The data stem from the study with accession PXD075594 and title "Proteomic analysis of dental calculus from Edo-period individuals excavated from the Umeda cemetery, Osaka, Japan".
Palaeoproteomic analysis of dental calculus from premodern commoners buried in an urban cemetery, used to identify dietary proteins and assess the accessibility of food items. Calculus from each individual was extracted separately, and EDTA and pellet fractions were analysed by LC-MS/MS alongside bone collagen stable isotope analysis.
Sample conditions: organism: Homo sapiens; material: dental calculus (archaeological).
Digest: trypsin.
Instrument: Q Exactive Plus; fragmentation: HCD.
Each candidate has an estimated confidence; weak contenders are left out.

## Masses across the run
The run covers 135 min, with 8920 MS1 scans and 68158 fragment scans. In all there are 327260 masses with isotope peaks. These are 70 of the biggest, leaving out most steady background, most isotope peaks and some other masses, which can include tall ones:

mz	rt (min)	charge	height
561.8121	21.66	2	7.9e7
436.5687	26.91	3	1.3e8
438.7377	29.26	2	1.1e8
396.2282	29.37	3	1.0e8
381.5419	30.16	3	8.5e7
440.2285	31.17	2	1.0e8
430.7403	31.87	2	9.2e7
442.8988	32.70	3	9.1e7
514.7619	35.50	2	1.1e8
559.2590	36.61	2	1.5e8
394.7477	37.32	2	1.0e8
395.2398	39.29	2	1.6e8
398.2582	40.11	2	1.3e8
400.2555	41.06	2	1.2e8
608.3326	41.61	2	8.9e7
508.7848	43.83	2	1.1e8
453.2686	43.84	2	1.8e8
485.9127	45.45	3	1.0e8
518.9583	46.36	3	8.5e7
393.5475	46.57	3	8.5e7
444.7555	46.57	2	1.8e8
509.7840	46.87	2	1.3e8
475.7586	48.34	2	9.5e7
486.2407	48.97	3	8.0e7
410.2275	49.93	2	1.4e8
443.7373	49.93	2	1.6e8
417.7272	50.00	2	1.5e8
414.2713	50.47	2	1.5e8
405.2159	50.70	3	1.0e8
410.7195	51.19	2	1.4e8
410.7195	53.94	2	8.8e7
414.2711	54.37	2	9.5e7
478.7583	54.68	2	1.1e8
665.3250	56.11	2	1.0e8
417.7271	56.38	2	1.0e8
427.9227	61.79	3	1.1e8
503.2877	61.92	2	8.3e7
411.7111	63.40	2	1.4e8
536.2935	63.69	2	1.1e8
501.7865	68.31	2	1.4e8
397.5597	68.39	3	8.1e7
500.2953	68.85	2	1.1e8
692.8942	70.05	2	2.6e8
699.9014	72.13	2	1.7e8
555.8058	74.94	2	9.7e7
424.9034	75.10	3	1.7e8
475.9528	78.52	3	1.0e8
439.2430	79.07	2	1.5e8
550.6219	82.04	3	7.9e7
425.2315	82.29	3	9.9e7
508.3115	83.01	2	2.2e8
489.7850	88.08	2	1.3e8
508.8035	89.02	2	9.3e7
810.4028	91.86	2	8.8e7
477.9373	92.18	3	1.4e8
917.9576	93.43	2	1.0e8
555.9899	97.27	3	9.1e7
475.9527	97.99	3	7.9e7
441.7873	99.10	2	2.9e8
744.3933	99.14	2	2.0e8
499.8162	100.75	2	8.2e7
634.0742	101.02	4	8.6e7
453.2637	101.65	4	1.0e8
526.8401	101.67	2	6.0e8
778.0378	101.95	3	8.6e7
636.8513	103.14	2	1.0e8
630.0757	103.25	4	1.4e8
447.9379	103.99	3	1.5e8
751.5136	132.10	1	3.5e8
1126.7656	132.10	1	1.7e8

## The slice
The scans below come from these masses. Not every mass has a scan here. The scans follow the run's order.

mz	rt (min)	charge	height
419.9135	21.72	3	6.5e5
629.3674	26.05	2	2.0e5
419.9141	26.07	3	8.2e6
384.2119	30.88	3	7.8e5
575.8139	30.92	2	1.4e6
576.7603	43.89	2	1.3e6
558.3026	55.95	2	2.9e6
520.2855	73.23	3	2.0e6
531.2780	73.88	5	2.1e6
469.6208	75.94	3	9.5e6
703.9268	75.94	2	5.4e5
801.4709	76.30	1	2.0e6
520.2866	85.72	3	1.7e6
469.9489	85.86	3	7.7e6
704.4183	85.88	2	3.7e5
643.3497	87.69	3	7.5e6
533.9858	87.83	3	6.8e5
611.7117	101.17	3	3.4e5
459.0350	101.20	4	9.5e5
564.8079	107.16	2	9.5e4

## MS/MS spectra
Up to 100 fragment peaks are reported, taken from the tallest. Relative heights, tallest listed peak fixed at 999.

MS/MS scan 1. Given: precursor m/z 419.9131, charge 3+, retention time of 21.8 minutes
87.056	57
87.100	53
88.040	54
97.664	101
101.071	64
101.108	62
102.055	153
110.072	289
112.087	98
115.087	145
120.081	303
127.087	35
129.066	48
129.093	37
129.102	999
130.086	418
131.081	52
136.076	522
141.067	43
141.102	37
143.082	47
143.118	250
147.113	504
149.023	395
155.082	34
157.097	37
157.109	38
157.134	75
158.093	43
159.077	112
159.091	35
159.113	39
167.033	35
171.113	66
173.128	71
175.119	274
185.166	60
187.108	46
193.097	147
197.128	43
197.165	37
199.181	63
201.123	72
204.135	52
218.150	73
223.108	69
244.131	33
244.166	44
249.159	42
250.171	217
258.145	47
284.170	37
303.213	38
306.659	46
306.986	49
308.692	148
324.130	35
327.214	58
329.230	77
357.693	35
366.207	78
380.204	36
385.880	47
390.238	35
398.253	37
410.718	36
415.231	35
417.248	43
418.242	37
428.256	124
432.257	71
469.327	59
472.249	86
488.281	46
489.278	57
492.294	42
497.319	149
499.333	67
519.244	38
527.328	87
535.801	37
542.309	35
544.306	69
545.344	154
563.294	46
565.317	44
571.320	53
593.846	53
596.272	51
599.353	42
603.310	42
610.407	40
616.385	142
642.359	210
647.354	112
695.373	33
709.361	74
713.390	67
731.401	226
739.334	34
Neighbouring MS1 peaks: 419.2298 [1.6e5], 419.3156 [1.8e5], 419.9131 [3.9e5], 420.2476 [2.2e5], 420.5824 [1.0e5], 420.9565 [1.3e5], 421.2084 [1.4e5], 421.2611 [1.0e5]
Interpretation: AVRTVDALREK
Probability correct: 0.99
Fragment assignments:
- D immonium, 88.040
- K immonium, 101.108
- E immonium, 102.055
- R-NH3 immonium, 112.087
- y1-H2O+, 129.102
- y1-NH3+, 130.086
- a2+, 143.118
- y1+, 147.113
- b2+, 171.113
- y2-H2O+, 258.145
- y5++, 308.692
- b3+, 327.214
- y6-NH3++, 357.693
- y6++, 366.207
- y3-NH3+, 415.231
- b4+, 428.256
- y3+, 432.257
- internal RTVD, 472.249
- a5+, 499.333
- b5+, 527.328
- y9-NH3++, 535.801
- y9++, 544.306
- y4+, 545.344
- y10++, 593.846
- y5-NH3+, 599.353
- y5+, 616.385
- b6+, 642.359
- b7-H2O+, 695.373
- b7+, 713.390
- y6+, 731.401

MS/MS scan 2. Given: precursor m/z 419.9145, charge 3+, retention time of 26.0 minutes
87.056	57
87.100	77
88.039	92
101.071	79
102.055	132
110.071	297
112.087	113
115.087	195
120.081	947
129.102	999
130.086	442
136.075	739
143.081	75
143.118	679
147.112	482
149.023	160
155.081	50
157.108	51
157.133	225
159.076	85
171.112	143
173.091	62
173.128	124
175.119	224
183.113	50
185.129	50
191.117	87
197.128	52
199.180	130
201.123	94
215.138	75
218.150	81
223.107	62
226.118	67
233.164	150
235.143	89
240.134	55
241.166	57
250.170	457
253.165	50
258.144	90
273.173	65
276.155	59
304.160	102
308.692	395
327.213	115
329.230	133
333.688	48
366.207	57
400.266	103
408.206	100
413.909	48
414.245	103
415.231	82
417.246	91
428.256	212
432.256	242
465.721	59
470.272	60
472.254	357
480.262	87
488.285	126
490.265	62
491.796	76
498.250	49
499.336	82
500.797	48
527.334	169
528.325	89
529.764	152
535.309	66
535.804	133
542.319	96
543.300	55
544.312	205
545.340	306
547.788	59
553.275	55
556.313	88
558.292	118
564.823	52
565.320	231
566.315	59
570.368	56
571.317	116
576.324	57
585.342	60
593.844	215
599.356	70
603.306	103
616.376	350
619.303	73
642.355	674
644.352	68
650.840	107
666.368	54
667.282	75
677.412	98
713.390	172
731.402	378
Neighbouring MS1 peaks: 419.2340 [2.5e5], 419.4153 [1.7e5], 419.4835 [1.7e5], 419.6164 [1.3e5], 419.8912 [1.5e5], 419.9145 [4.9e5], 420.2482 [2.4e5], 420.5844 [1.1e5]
The same precursor as scan 1, but 4 min later. Recurring here: that scan's y3+, y4+, y5+, y5++, y6+, y6++, y9++ and y10++.
Interpretation: AVRTVDALREK
Probability correct: 0.99
Fragment assignments:
- D immonium, 88.039
- E immonium, 102.055
- R-NH3 immonium, 112.087
- y1-H2O+, 129.102
- y1-NH3+, 130.086
- a2+, 143.118
- y1+, 147.112
- b2+, 171.112
- y2-H2O+, 258.144
- y4++, 273.173
- y2+, 276.155
- y5++, 308.692
- b3+, 327.213
- y6++, 366.207
- a4+, 400.266
- p-H2O+++, 413.909
- y3-H2O+, 414.245
- y3-NH3+, 415.231
- b4+, 428.256
- y3+, 432.256
- internal ALRE, 470.272
- b9++, 491.796
- a5+, 499.336
- b5+, 527.334
- y9-H2O++, 535.309
- y9-NH3++, 535.804
- y9++, 544.312
- y4+, 545.340
- b10++, 556.313
- y10++, 593.844
- y5-NH3+, 599.356
- y5+, 616.376
- b6+, 642.355
- b7+, 713.390
- y6+, 731.402

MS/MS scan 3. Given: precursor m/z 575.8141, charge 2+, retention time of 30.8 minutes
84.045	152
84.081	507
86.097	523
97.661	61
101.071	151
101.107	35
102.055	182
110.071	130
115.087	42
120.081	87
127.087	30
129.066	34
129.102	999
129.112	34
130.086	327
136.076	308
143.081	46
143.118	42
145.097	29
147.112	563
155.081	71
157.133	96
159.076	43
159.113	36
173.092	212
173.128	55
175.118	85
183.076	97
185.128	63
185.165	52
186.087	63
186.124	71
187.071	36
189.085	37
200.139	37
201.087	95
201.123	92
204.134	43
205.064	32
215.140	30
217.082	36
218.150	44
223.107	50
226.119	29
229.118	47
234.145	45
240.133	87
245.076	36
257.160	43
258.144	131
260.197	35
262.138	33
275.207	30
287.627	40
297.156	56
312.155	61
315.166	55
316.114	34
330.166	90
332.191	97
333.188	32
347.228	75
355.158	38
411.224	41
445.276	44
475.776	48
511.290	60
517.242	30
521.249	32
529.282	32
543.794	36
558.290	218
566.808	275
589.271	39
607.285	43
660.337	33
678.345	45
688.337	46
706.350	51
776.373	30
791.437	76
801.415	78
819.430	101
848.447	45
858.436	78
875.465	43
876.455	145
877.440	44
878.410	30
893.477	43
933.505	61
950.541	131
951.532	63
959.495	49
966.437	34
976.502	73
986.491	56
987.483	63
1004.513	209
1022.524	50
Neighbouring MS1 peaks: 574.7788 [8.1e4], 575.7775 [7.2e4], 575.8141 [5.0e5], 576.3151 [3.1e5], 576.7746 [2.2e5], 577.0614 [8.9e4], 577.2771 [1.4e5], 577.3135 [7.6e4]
Interpretation: EASYRVLGQK
Probability correct: 0.95
Fragment assignments:
- E-H2O immonium, 84.045
- K-NH3 immonium, 84.081
- L/I immonium, 86.097
- Q immonium, 101.071
- K immonium, 101.107
- a1+, 102.055
- y1-H2O+, 129.102
- R immonium, 129.112
- y1-NH3+, 130.086
- Y immonium, 136.076
- y1+, 147.112
- internal AS, 159.076
- a2+, 173.092
- b2-H2O+, 183.076
- internal GQ, 186.087
- b2+, 201.087
- y2-H2O+, 257.160
- y2-NH3+, 258.144
- y3-NH3+, 315.166
- y3+, 332.191
- y4+, 445.276
- y8++, 475.776
- y9++, 511.290
- p-H2O++, 566.808
- b5-H2O+, 589.271
- b5+, 607.285
- b6-H2O+, 688.337
- b6+, 706.350
- a7+, 791.437
- b7+, 819.430
- b8-H2O+, 858.436
- b8+, 876.455
- y8-NH3+, 933.505
- y8+, 950.541
- b9-NH3+, 987.483
- b9+, 1004.513

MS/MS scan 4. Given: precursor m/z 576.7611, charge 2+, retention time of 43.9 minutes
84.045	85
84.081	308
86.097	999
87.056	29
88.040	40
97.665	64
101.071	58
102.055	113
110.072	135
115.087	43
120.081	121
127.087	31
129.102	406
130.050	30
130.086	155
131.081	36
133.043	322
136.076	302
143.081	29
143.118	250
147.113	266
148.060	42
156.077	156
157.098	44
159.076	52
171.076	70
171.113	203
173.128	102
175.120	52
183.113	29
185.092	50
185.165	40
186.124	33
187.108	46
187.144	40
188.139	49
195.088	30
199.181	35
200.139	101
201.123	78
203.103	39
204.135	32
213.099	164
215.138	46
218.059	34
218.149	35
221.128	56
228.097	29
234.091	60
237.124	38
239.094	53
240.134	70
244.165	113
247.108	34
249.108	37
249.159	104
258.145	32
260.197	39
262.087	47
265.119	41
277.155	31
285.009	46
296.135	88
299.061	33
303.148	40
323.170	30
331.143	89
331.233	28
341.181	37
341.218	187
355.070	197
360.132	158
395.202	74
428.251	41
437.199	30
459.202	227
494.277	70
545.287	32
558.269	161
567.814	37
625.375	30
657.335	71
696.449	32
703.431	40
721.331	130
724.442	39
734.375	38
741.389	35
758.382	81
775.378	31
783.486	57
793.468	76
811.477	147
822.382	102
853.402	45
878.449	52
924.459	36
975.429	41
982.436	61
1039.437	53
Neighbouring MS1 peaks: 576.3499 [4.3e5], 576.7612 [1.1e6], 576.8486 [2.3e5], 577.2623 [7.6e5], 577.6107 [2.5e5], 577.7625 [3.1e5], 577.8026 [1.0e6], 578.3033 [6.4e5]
Interpretation: LGC(cam)TYVVM(ox)GH
Probability correct: 0.99
Fragment assignments:
- L/I immonium, 86.097
- H immonium, 110.072
- C(cam) immonium, 133.043
- Y immonium, 136.076
- a2+, 143.118
- y1+, 156.077
- b2+, 171.113
- y2-H2O+, 195.088
- y2+, 213.099
- y3-CH4SO+, 296.135
- a3+, 303.148
- b3+, 331.143
- y3+, 360.132
- y4-CH4SO+, 395.202
- y4+, 459.202
- y5+, 558.269
- y6-CH4SO+, 657.335
- y6+, 721.331
- y7-CH4SO+, 758.382
- b7-H2O+, 775.378
- y7+, 822.382
- y9-CH4SO+, 975.429
- y9+, 1039.437

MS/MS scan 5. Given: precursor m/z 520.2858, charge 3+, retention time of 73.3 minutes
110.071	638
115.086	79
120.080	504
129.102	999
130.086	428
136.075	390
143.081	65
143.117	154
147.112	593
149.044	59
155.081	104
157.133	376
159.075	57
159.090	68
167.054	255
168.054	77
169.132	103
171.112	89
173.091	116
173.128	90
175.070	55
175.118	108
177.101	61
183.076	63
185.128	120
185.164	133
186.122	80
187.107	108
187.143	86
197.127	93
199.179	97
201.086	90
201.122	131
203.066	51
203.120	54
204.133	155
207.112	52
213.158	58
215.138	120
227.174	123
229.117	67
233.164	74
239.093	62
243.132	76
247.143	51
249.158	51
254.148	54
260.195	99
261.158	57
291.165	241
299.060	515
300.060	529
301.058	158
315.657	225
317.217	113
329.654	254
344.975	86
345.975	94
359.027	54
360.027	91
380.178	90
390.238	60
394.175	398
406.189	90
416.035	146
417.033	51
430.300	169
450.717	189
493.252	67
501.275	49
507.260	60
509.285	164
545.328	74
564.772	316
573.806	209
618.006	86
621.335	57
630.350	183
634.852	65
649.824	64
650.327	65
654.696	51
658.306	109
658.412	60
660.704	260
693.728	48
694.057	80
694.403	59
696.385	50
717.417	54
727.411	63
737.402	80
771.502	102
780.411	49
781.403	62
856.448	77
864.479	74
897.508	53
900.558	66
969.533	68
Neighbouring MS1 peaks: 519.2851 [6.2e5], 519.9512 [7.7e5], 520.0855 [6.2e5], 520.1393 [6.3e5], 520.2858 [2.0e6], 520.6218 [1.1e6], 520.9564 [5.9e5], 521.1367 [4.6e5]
Interpretation: EAVLETIRQLDSGK
Probability correct: 0.99
Fragment assignments:
- y1-H2O+, 129.102
- y1-NH3+, 130.086
- y1+, 147.112
- a2+, 173.091
- b2-H2O+, 183.076
- y2-H2O+, 186.122
- y2-NH3+, 187.107
- b2+, 201.086
- y2+, 204.133
- y3+, 291.165
- y6-NH3++, 315.657
- y4+, 406.189
- y9++, 509.285
- y10++, 573.806
- y11++, 630.350

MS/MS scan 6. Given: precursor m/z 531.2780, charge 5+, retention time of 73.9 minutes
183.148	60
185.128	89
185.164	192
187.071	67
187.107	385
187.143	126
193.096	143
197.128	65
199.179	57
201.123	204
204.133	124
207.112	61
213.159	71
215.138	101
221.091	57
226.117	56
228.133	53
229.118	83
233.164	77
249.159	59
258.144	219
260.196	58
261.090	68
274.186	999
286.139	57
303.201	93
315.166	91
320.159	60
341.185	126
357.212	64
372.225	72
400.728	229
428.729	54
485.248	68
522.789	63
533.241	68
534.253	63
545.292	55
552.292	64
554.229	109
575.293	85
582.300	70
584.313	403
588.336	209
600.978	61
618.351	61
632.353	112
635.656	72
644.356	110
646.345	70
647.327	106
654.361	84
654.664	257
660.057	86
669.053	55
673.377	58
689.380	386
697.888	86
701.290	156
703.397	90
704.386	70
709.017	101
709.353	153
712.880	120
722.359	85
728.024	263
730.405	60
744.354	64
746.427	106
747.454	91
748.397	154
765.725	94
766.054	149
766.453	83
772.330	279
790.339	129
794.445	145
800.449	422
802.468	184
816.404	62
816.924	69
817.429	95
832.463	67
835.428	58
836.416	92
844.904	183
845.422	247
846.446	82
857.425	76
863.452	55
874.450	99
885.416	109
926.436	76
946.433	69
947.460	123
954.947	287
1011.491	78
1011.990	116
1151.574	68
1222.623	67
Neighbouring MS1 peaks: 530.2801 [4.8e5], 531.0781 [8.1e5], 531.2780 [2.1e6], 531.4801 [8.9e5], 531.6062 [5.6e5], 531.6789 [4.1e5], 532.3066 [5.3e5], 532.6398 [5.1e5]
Interpretation: SVAVIGYGSQGHAHALSLRDSGVDVR via the M+1 peak
Probability correct: 0.95
Fragment assignments:
- b2+, 187.107
- b3+, 258.144
- y2+, 274.186
- b4+, 357.212
- y10++, 552.292
- y18+++, 635.656
- y12++, 644.356
- y19+++, 654.664
- y20+++, 709.017
- b15-H2O++, 709.353
- y13++, 712.880
- y21+++, 728.024
- y14++, 748.397
- y22+++, 765.725
- y22+++ iso1, 766.054
- y15++, 816.924
- y15++ iso1, 817.429

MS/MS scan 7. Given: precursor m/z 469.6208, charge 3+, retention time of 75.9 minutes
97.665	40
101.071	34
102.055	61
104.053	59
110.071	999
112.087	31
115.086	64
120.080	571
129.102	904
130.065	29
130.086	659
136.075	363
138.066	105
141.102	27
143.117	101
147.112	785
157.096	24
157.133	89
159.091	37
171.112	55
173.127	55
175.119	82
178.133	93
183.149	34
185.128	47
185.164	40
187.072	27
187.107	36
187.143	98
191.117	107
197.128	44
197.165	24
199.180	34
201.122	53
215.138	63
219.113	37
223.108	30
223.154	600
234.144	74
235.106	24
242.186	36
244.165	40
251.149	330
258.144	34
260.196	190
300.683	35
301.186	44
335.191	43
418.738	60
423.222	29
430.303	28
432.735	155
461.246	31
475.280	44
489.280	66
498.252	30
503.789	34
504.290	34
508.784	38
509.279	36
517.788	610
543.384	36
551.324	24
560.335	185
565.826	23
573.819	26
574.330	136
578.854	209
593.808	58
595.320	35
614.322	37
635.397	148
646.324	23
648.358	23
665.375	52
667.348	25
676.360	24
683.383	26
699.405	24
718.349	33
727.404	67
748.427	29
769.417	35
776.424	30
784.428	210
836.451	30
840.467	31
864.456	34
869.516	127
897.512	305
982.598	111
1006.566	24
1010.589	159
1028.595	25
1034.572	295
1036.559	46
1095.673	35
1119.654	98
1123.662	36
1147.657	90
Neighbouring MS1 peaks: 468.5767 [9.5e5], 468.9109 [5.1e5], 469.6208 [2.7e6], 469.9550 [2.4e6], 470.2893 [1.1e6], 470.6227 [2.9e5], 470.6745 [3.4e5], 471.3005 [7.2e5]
Interpretation: HITLRNELGLLK
Probability correct: 0.99
Fragment assignments:
- E immonium, 102.055
- H immonium, 110.071
- R-NH3 immonium, 112.087
- y1-H2O+, 129.102
- y1-NH3+, 130.086
- internal LG-CO, 143.117
- y1+, 147.112
- internal LG, 171.112
- y3++, 187.143
- internal IT-H2O, 197.128
- internal IT, 215.138
- a2+, 223.154
- y2-H2O+, 242.186
- b2+, 251.149
- y2+, 260.196
- y4+, 430.303
- b7++, 432.735
- b8++, 489.280
- b9-H2O++, 508.784
- b9-NH3++, 509.279
- b9++, 517.788
- y5+, 543.384
- b10++, 574.330
- y10++, 578.854
- y11++, 635.397
- b9+, 1034.572
- a10+, 1119.654
- b10+, 1147.657

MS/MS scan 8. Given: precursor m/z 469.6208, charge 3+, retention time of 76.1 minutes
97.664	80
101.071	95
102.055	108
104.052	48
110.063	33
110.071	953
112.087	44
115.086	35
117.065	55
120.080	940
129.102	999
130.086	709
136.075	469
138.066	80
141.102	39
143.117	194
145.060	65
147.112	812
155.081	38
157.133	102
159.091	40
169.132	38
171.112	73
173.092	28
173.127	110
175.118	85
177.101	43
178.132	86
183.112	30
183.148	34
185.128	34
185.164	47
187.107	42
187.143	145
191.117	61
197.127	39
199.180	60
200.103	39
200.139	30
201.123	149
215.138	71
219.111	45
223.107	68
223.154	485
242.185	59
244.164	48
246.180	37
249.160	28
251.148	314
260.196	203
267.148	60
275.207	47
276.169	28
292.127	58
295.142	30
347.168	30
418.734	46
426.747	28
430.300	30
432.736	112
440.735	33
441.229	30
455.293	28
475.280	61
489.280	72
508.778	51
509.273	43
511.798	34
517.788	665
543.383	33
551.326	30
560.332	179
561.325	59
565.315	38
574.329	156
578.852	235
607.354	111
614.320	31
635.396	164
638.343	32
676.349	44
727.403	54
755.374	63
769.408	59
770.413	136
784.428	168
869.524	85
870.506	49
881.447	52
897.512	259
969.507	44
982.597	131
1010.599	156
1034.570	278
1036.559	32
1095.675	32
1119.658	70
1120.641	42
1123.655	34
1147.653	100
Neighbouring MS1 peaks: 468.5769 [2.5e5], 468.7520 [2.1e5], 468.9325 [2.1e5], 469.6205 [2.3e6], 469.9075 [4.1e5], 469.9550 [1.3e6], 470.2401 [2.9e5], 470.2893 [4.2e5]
Same precursor as scan 7 and at about the same time. The peaks in common include scan 7's b10++, y1+, y2+, y3++, y4+, y5+, y10++ and y11++.
Interpretation: HITLRNELGLLK
Probability correct: 0.99
Fragment assignments:
- E immonium, 102.055
- H immonium, 110.071
- R-NH3 immonium, 112.087
- y1-H2O+, 129.102
- y1-NH3+, 130.086
- internal LG-CO, 143.117
- y1+, 147.112
- internal LG, 171.112
- y3++, 187.143
- internal IT-H2O, 197.127
- internal IT, 215.138
- a2+, 223.154
- y2-H2O+, 242.185
- b2+, 251.148
- y2+, 260.196
- y4+, 430.300
- b7++, 432.736
- b8++, 489.280
- b9-H2O++, 508.778
- b9-NH3++, 509.273
- b9++, 517.788
- y5+, 543.383
- b10++, 574.329
- y10++, 578.852
- y11++, 635.396
- b9+, 1034.570
- a10+, 1119.658
- b10+, 1147.653

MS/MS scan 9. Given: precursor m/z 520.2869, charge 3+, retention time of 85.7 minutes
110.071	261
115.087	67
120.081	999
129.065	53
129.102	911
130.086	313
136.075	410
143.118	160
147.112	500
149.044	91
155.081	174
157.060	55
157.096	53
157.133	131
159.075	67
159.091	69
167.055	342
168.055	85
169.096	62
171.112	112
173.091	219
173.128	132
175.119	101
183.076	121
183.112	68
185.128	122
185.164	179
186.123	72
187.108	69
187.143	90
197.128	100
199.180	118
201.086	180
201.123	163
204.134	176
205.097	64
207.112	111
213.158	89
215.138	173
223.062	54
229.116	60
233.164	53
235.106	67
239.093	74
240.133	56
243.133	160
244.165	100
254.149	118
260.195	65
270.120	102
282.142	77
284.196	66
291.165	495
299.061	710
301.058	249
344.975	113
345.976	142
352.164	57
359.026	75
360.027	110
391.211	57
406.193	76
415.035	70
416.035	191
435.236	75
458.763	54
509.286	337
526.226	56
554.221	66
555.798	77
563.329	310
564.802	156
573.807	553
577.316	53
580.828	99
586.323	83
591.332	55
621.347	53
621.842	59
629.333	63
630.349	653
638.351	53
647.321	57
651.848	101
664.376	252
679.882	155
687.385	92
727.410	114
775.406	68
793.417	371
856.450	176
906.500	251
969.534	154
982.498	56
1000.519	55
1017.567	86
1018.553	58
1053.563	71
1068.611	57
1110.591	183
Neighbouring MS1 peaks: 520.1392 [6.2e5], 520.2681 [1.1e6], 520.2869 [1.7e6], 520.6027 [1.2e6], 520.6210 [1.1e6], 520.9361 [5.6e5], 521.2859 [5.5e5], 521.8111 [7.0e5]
The same precursor as scan 5, but 12 min later. Recurring here: that scan's b2+, y1+, y2+, y3+, y4+, y9++, y10++ and y11++.
Interpretation: EAVLETIRQLDSGK
Probability correct: 0.99
Fragment assignments:
- y1-H2O+, 129.102
- y1-NH3+, 130.086
- y1+, 147.112
- a2+, 173.091
- b2-H2O+, 183.076
- y2-H2O+, 186.123
- y2-NH3+, 187.108
- b2+, 201.086
- y2+, 204.134
- b3-H2O+, 282.142
- internal AVL, 284.196
- y3+, 291.165
- y4+, 406.193
- y8++, 458.763
- y9++, 509.286
- y10-H2O++, 564.802
- y10++, 573.807
- y11-H2O++, 621.347
- y11-NH3++, 621.842
- y11++, 630.349
- y12++, 679.882
- y9+, 1017.567

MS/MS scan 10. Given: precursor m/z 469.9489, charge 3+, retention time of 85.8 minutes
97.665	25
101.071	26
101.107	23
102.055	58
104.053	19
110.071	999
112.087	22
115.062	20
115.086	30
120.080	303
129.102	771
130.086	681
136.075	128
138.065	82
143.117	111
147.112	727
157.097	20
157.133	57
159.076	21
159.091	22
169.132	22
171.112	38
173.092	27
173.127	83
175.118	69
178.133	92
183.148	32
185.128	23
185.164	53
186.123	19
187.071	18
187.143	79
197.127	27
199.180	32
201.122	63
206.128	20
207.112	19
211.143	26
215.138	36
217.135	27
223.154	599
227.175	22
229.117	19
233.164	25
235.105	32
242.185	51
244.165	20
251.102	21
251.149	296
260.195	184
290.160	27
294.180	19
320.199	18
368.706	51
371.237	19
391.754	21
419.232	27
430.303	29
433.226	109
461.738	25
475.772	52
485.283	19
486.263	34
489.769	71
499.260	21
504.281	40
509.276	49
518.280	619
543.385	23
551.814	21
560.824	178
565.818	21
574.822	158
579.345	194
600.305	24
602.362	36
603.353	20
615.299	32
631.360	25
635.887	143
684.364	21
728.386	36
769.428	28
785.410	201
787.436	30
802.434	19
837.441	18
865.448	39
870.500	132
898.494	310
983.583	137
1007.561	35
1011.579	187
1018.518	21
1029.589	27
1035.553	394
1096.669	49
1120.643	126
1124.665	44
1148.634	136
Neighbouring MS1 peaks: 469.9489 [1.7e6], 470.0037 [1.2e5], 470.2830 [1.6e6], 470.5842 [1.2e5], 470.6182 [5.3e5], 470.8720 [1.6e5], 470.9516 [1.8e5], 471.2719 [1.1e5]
Compared with scan 7, the neutral mass is about 0.98 Da heavier. Recurring here: scan 7's b2+, y1+, y2+, y3++, y4+ and y5+. Moved by the same mass, divided by the ion's charge: scan 7's b7++ to 433.226, b8++ to 489.769, b9+ to 1035.553, b9++ to 518.280, b10+ to 1148.634.
Interpretation: HITLRN(deam)ELGLLK
Probability correct: 0.95
Fragment assignments:
- K immonium, 101.107
- E immonium, 102.055
- H immonium, 110.071
- R-NH3 immonium, 112.087
- y1-H2O+, 129.102
- y1-NH3+, 130.086
- internal LG-CO, 143.117
- y1+, 147.112
- internal LG, 171.112
- y3++, 187.143
- internal IT-H2O, 197.127
- internal LL-CO, 199.180
- internal IT, 215.138
- a2+, 223.154
- internal LL, 227.175
- y2-H2O+, 242.185
- b2+, 251.149
- y2+, 260.195
- b6++, 368.706
- internal TLR, 371.237
- y4+, 430.303
- b7++, 433.226
- internal TLRN(deam), 486.263
- b8++, 489.769
- b9-H2O++, 509.276
- b9++, 518.280
- y5+, 543.385
- b10-H2O++, 565.818
- b10++, 574.822
- y10++, 579.345
- b11++, 631.360
- y11++, 635.887
- b7+, 865.448
- a9+, 1007.561
- b9-NH3+, 1018.518
- b9+, 1035.553
- a10+, 1120.643
- b10+, 1148.634

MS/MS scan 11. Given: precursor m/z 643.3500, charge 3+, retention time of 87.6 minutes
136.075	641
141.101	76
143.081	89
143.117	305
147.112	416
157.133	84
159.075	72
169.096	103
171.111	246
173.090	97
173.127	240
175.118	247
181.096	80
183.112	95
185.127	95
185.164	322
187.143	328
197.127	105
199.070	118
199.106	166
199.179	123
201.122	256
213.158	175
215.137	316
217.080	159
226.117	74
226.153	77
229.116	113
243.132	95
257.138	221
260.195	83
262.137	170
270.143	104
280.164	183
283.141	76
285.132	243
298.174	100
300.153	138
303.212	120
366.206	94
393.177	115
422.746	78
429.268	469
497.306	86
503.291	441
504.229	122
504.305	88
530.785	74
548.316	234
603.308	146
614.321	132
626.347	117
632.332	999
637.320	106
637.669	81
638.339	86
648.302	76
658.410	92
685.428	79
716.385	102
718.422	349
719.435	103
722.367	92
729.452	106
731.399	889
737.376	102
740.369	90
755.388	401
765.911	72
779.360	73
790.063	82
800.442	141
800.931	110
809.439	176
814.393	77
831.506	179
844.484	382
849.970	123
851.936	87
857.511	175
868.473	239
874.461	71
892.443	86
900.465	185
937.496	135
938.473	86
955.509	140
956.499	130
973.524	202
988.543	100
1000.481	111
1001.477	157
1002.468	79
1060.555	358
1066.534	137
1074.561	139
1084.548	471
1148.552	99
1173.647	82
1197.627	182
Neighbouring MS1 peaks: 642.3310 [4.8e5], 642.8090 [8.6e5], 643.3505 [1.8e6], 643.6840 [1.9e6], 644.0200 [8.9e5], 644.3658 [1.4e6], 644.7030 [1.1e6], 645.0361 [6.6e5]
Interpretation: unknown

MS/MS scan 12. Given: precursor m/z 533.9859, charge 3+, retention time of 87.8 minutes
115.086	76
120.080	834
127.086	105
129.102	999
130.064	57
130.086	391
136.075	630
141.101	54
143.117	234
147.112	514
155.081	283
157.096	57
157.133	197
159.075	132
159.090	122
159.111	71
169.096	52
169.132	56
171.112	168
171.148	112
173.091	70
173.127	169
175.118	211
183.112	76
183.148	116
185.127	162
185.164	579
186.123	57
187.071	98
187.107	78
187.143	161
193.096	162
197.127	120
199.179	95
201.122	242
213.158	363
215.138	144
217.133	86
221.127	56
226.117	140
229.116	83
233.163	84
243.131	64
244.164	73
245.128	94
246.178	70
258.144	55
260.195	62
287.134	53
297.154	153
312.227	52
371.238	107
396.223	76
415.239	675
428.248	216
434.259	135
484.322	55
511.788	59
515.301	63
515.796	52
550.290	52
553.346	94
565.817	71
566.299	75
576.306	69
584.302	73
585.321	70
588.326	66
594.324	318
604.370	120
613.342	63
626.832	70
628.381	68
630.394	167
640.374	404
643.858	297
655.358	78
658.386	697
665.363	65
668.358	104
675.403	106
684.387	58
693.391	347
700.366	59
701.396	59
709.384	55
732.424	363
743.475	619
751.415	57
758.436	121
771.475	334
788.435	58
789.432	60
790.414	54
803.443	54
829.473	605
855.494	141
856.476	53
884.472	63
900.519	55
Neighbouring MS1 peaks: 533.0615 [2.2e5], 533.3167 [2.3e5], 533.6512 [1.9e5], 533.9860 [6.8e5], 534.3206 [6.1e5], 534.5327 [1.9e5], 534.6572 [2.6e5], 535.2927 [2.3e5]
Interpretation: RTLLSSIPGAAVTSVK
Probability correct: 0.99
Fragment assignments:
- y1-H2O+, 129.102
- y1-NH3+, 130.086
- y1+, 147.112
- b3++, 186.123
- internal PGA, 226.117
- y2+, 246.178
- internal PGAA, 297.154
- b3+, 371.238
- internal PGAAV, 396.223
- y9++, 415.239
- y4+, 434.259
- b4+, 484.322
- y11++, 515.301
- b5-H2O+, 553.346
- y6+, 604.370
- a6+, 630.394
- b6-H2O+, 640.374
- b6+, 658.386
- y7+, 675.403
- y8+, 732.424
- a7+, 743.475
- b7+, 771.475
- y9+, 829.473

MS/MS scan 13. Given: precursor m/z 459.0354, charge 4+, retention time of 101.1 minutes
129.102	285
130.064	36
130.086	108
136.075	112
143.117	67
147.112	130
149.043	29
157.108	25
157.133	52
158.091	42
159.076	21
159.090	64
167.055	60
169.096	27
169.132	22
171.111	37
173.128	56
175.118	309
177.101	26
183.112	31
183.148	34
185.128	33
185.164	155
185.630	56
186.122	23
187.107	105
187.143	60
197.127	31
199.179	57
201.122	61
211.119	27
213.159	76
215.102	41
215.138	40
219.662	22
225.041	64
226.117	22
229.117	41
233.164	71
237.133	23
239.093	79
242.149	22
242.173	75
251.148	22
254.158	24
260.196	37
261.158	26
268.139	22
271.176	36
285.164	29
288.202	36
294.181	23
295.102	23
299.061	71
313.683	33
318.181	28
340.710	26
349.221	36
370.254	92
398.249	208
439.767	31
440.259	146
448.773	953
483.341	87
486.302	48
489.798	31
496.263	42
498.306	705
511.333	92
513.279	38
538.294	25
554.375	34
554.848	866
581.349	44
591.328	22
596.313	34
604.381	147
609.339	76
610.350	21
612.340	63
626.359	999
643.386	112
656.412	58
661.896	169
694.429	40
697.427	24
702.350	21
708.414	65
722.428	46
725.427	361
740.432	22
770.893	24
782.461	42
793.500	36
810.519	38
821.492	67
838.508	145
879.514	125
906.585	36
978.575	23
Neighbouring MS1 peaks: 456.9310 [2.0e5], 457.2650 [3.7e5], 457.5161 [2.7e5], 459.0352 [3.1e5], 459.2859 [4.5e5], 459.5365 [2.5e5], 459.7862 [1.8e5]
Interpretation: ARGLIDVLVPRGGAGLIR
Probability correct: 0.99
Fragment assignments:
- internal GL-CO, 143.117
- y1-H2O+, 157.108
- y1-NH3+, 158.091
- internal VP-CO, 169.132
- internal GL, 171.111
- y1+, 175.118
- internal VL-CO, 185.164
- internal DV-CO, 187.107
- internal VP, 197.127
- internal ID-CO, 201.122
- b2-NH3+, 211.119
- internal VL, 213.159
- internal DV, 215.102
- internal ID, 229.117
- internal AGL, 242.149
- internal PR, 254.158
- b3-NH3+, 268.139
- y2-NH3+, 271.176
- b3+, 285.164
- y2+, 288.202
- b6++, 313.683
- a4+, 370.254
- b4+, 398.249
- y9-NH3++, 440.259
- y9++, 448.773
- a5+, 483.341
- y10-NH3++, 489.798
- internal PRGGAG, 496.263
- y10++, 498.306
- b5+, 511.333
- y11++, 554.848
- y12++, 604.381
- b6+, 626.359
- y7+, 643.386
- y13++, 661.896
- a7+, 697.427
- b7+, 725.427
- y8-NH3+, 782.461
- a8+, 810.519
- b8-NH3+, 821.492
- b8+, 838.508
- y9-NH3+, 879.514
- y10-NH3+, 978.575

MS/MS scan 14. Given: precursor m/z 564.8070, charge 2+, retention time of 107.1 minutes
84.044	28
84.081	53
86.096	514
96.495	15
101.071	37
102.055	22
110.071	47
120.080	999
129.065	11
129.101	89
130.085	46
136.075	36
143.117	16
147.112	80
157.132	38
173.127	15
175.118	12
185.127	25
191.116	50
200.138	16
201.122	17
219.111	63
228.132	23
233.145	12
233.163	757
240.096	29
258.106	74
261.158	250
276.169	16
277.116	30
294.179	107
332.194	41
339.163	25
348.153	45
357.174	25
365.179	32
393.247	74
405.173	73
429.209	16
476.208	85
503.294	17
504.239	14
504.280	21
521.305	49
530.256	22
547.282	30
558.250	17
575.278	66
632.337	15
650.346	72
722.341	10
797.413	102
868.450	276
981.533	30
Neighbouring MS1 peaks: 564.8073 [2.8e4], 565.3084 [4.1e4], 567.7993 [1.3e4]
Interpretation: FLAFEQVFK
Probability correct: 0.99
Fragment assignments:
- E-H2O immonium, 84.044
- K-NH3 immonium, 84.081
- L/I immonium, 86.096
- Q immonium, 101.071
- E immonium, 102.055
- F immonium, 120.080
- y1-H2O+, 129.101
- y1-NH3+, 130.085
- y1+, 147.112
- internal LA-CO, 157.132
- internal LA, 185.127
- internal AF-CO, 191.116
- internal QV-CO, 200.138
- internal AF, 219.111
- internal QV, 228.132
- a2+, 233.163
- internal EQ-H2O, 240.096
- internal EQ, 258.106
- b2+, 261.158
- y2-H2O+, 276.169
- internal FE, 277.116
- y2+, 294.179
- b3+, 332.194
- internal EQV-H2O, 339.163
- internal AFE, 348.153
- internal EQV, 357.174
- y3+, 393.247
- internal FEQ, 405.173
- internal AFEQ, 476.208
- y4-H2O+, 503.294
- internal FEQV, 504.239
- y4-NH3+, 504.280
- y4+, 521.305
- y5-H2O+, 632.337
- y5+, 650.346
- y6+, 797.413
- y7+, 868.450
- y8+, 981.533

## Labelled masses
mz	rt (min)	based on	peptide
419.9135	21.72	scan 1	AVRTVDALREK
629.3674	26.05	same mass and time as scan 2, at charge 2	AVRTVDALREK
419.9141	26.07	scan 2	AVRTVDALREK
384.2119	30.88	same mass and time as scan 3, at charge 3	EASYRVLGQK
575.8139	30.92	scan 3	EASYRVLGQK
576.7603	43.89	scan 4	LGC(cam)TYVVM(ox)GH
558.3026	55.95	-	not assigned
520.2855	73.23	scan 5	EAVLETIRQLDSGK
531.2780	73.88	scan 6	SVAVIGYGSQGHAHALSLRDSGVDVR via the M+1 peak
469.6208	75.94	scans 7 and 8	HITLRNELGLLK
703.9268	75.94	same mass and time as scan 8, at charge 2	HITLRNELGLLK
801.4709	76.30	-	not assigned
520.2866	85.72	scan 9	EAVLETIRQLDSGK
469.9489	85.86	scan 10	HITLRN(deam)ELGLLK
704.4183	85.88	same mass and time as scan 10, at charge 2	HITLRN(deam)ELGLLK
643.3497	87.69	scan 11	not assigned
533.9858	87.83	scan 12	RTLLSSIPGAAVTSVK
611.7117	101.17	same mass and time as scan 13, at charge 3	ARGLIDVLVPRGGAGLIR
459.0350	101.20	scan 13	ARGLIDVLVPRGGAGLIR
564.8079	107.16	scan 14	FLAFEQVFK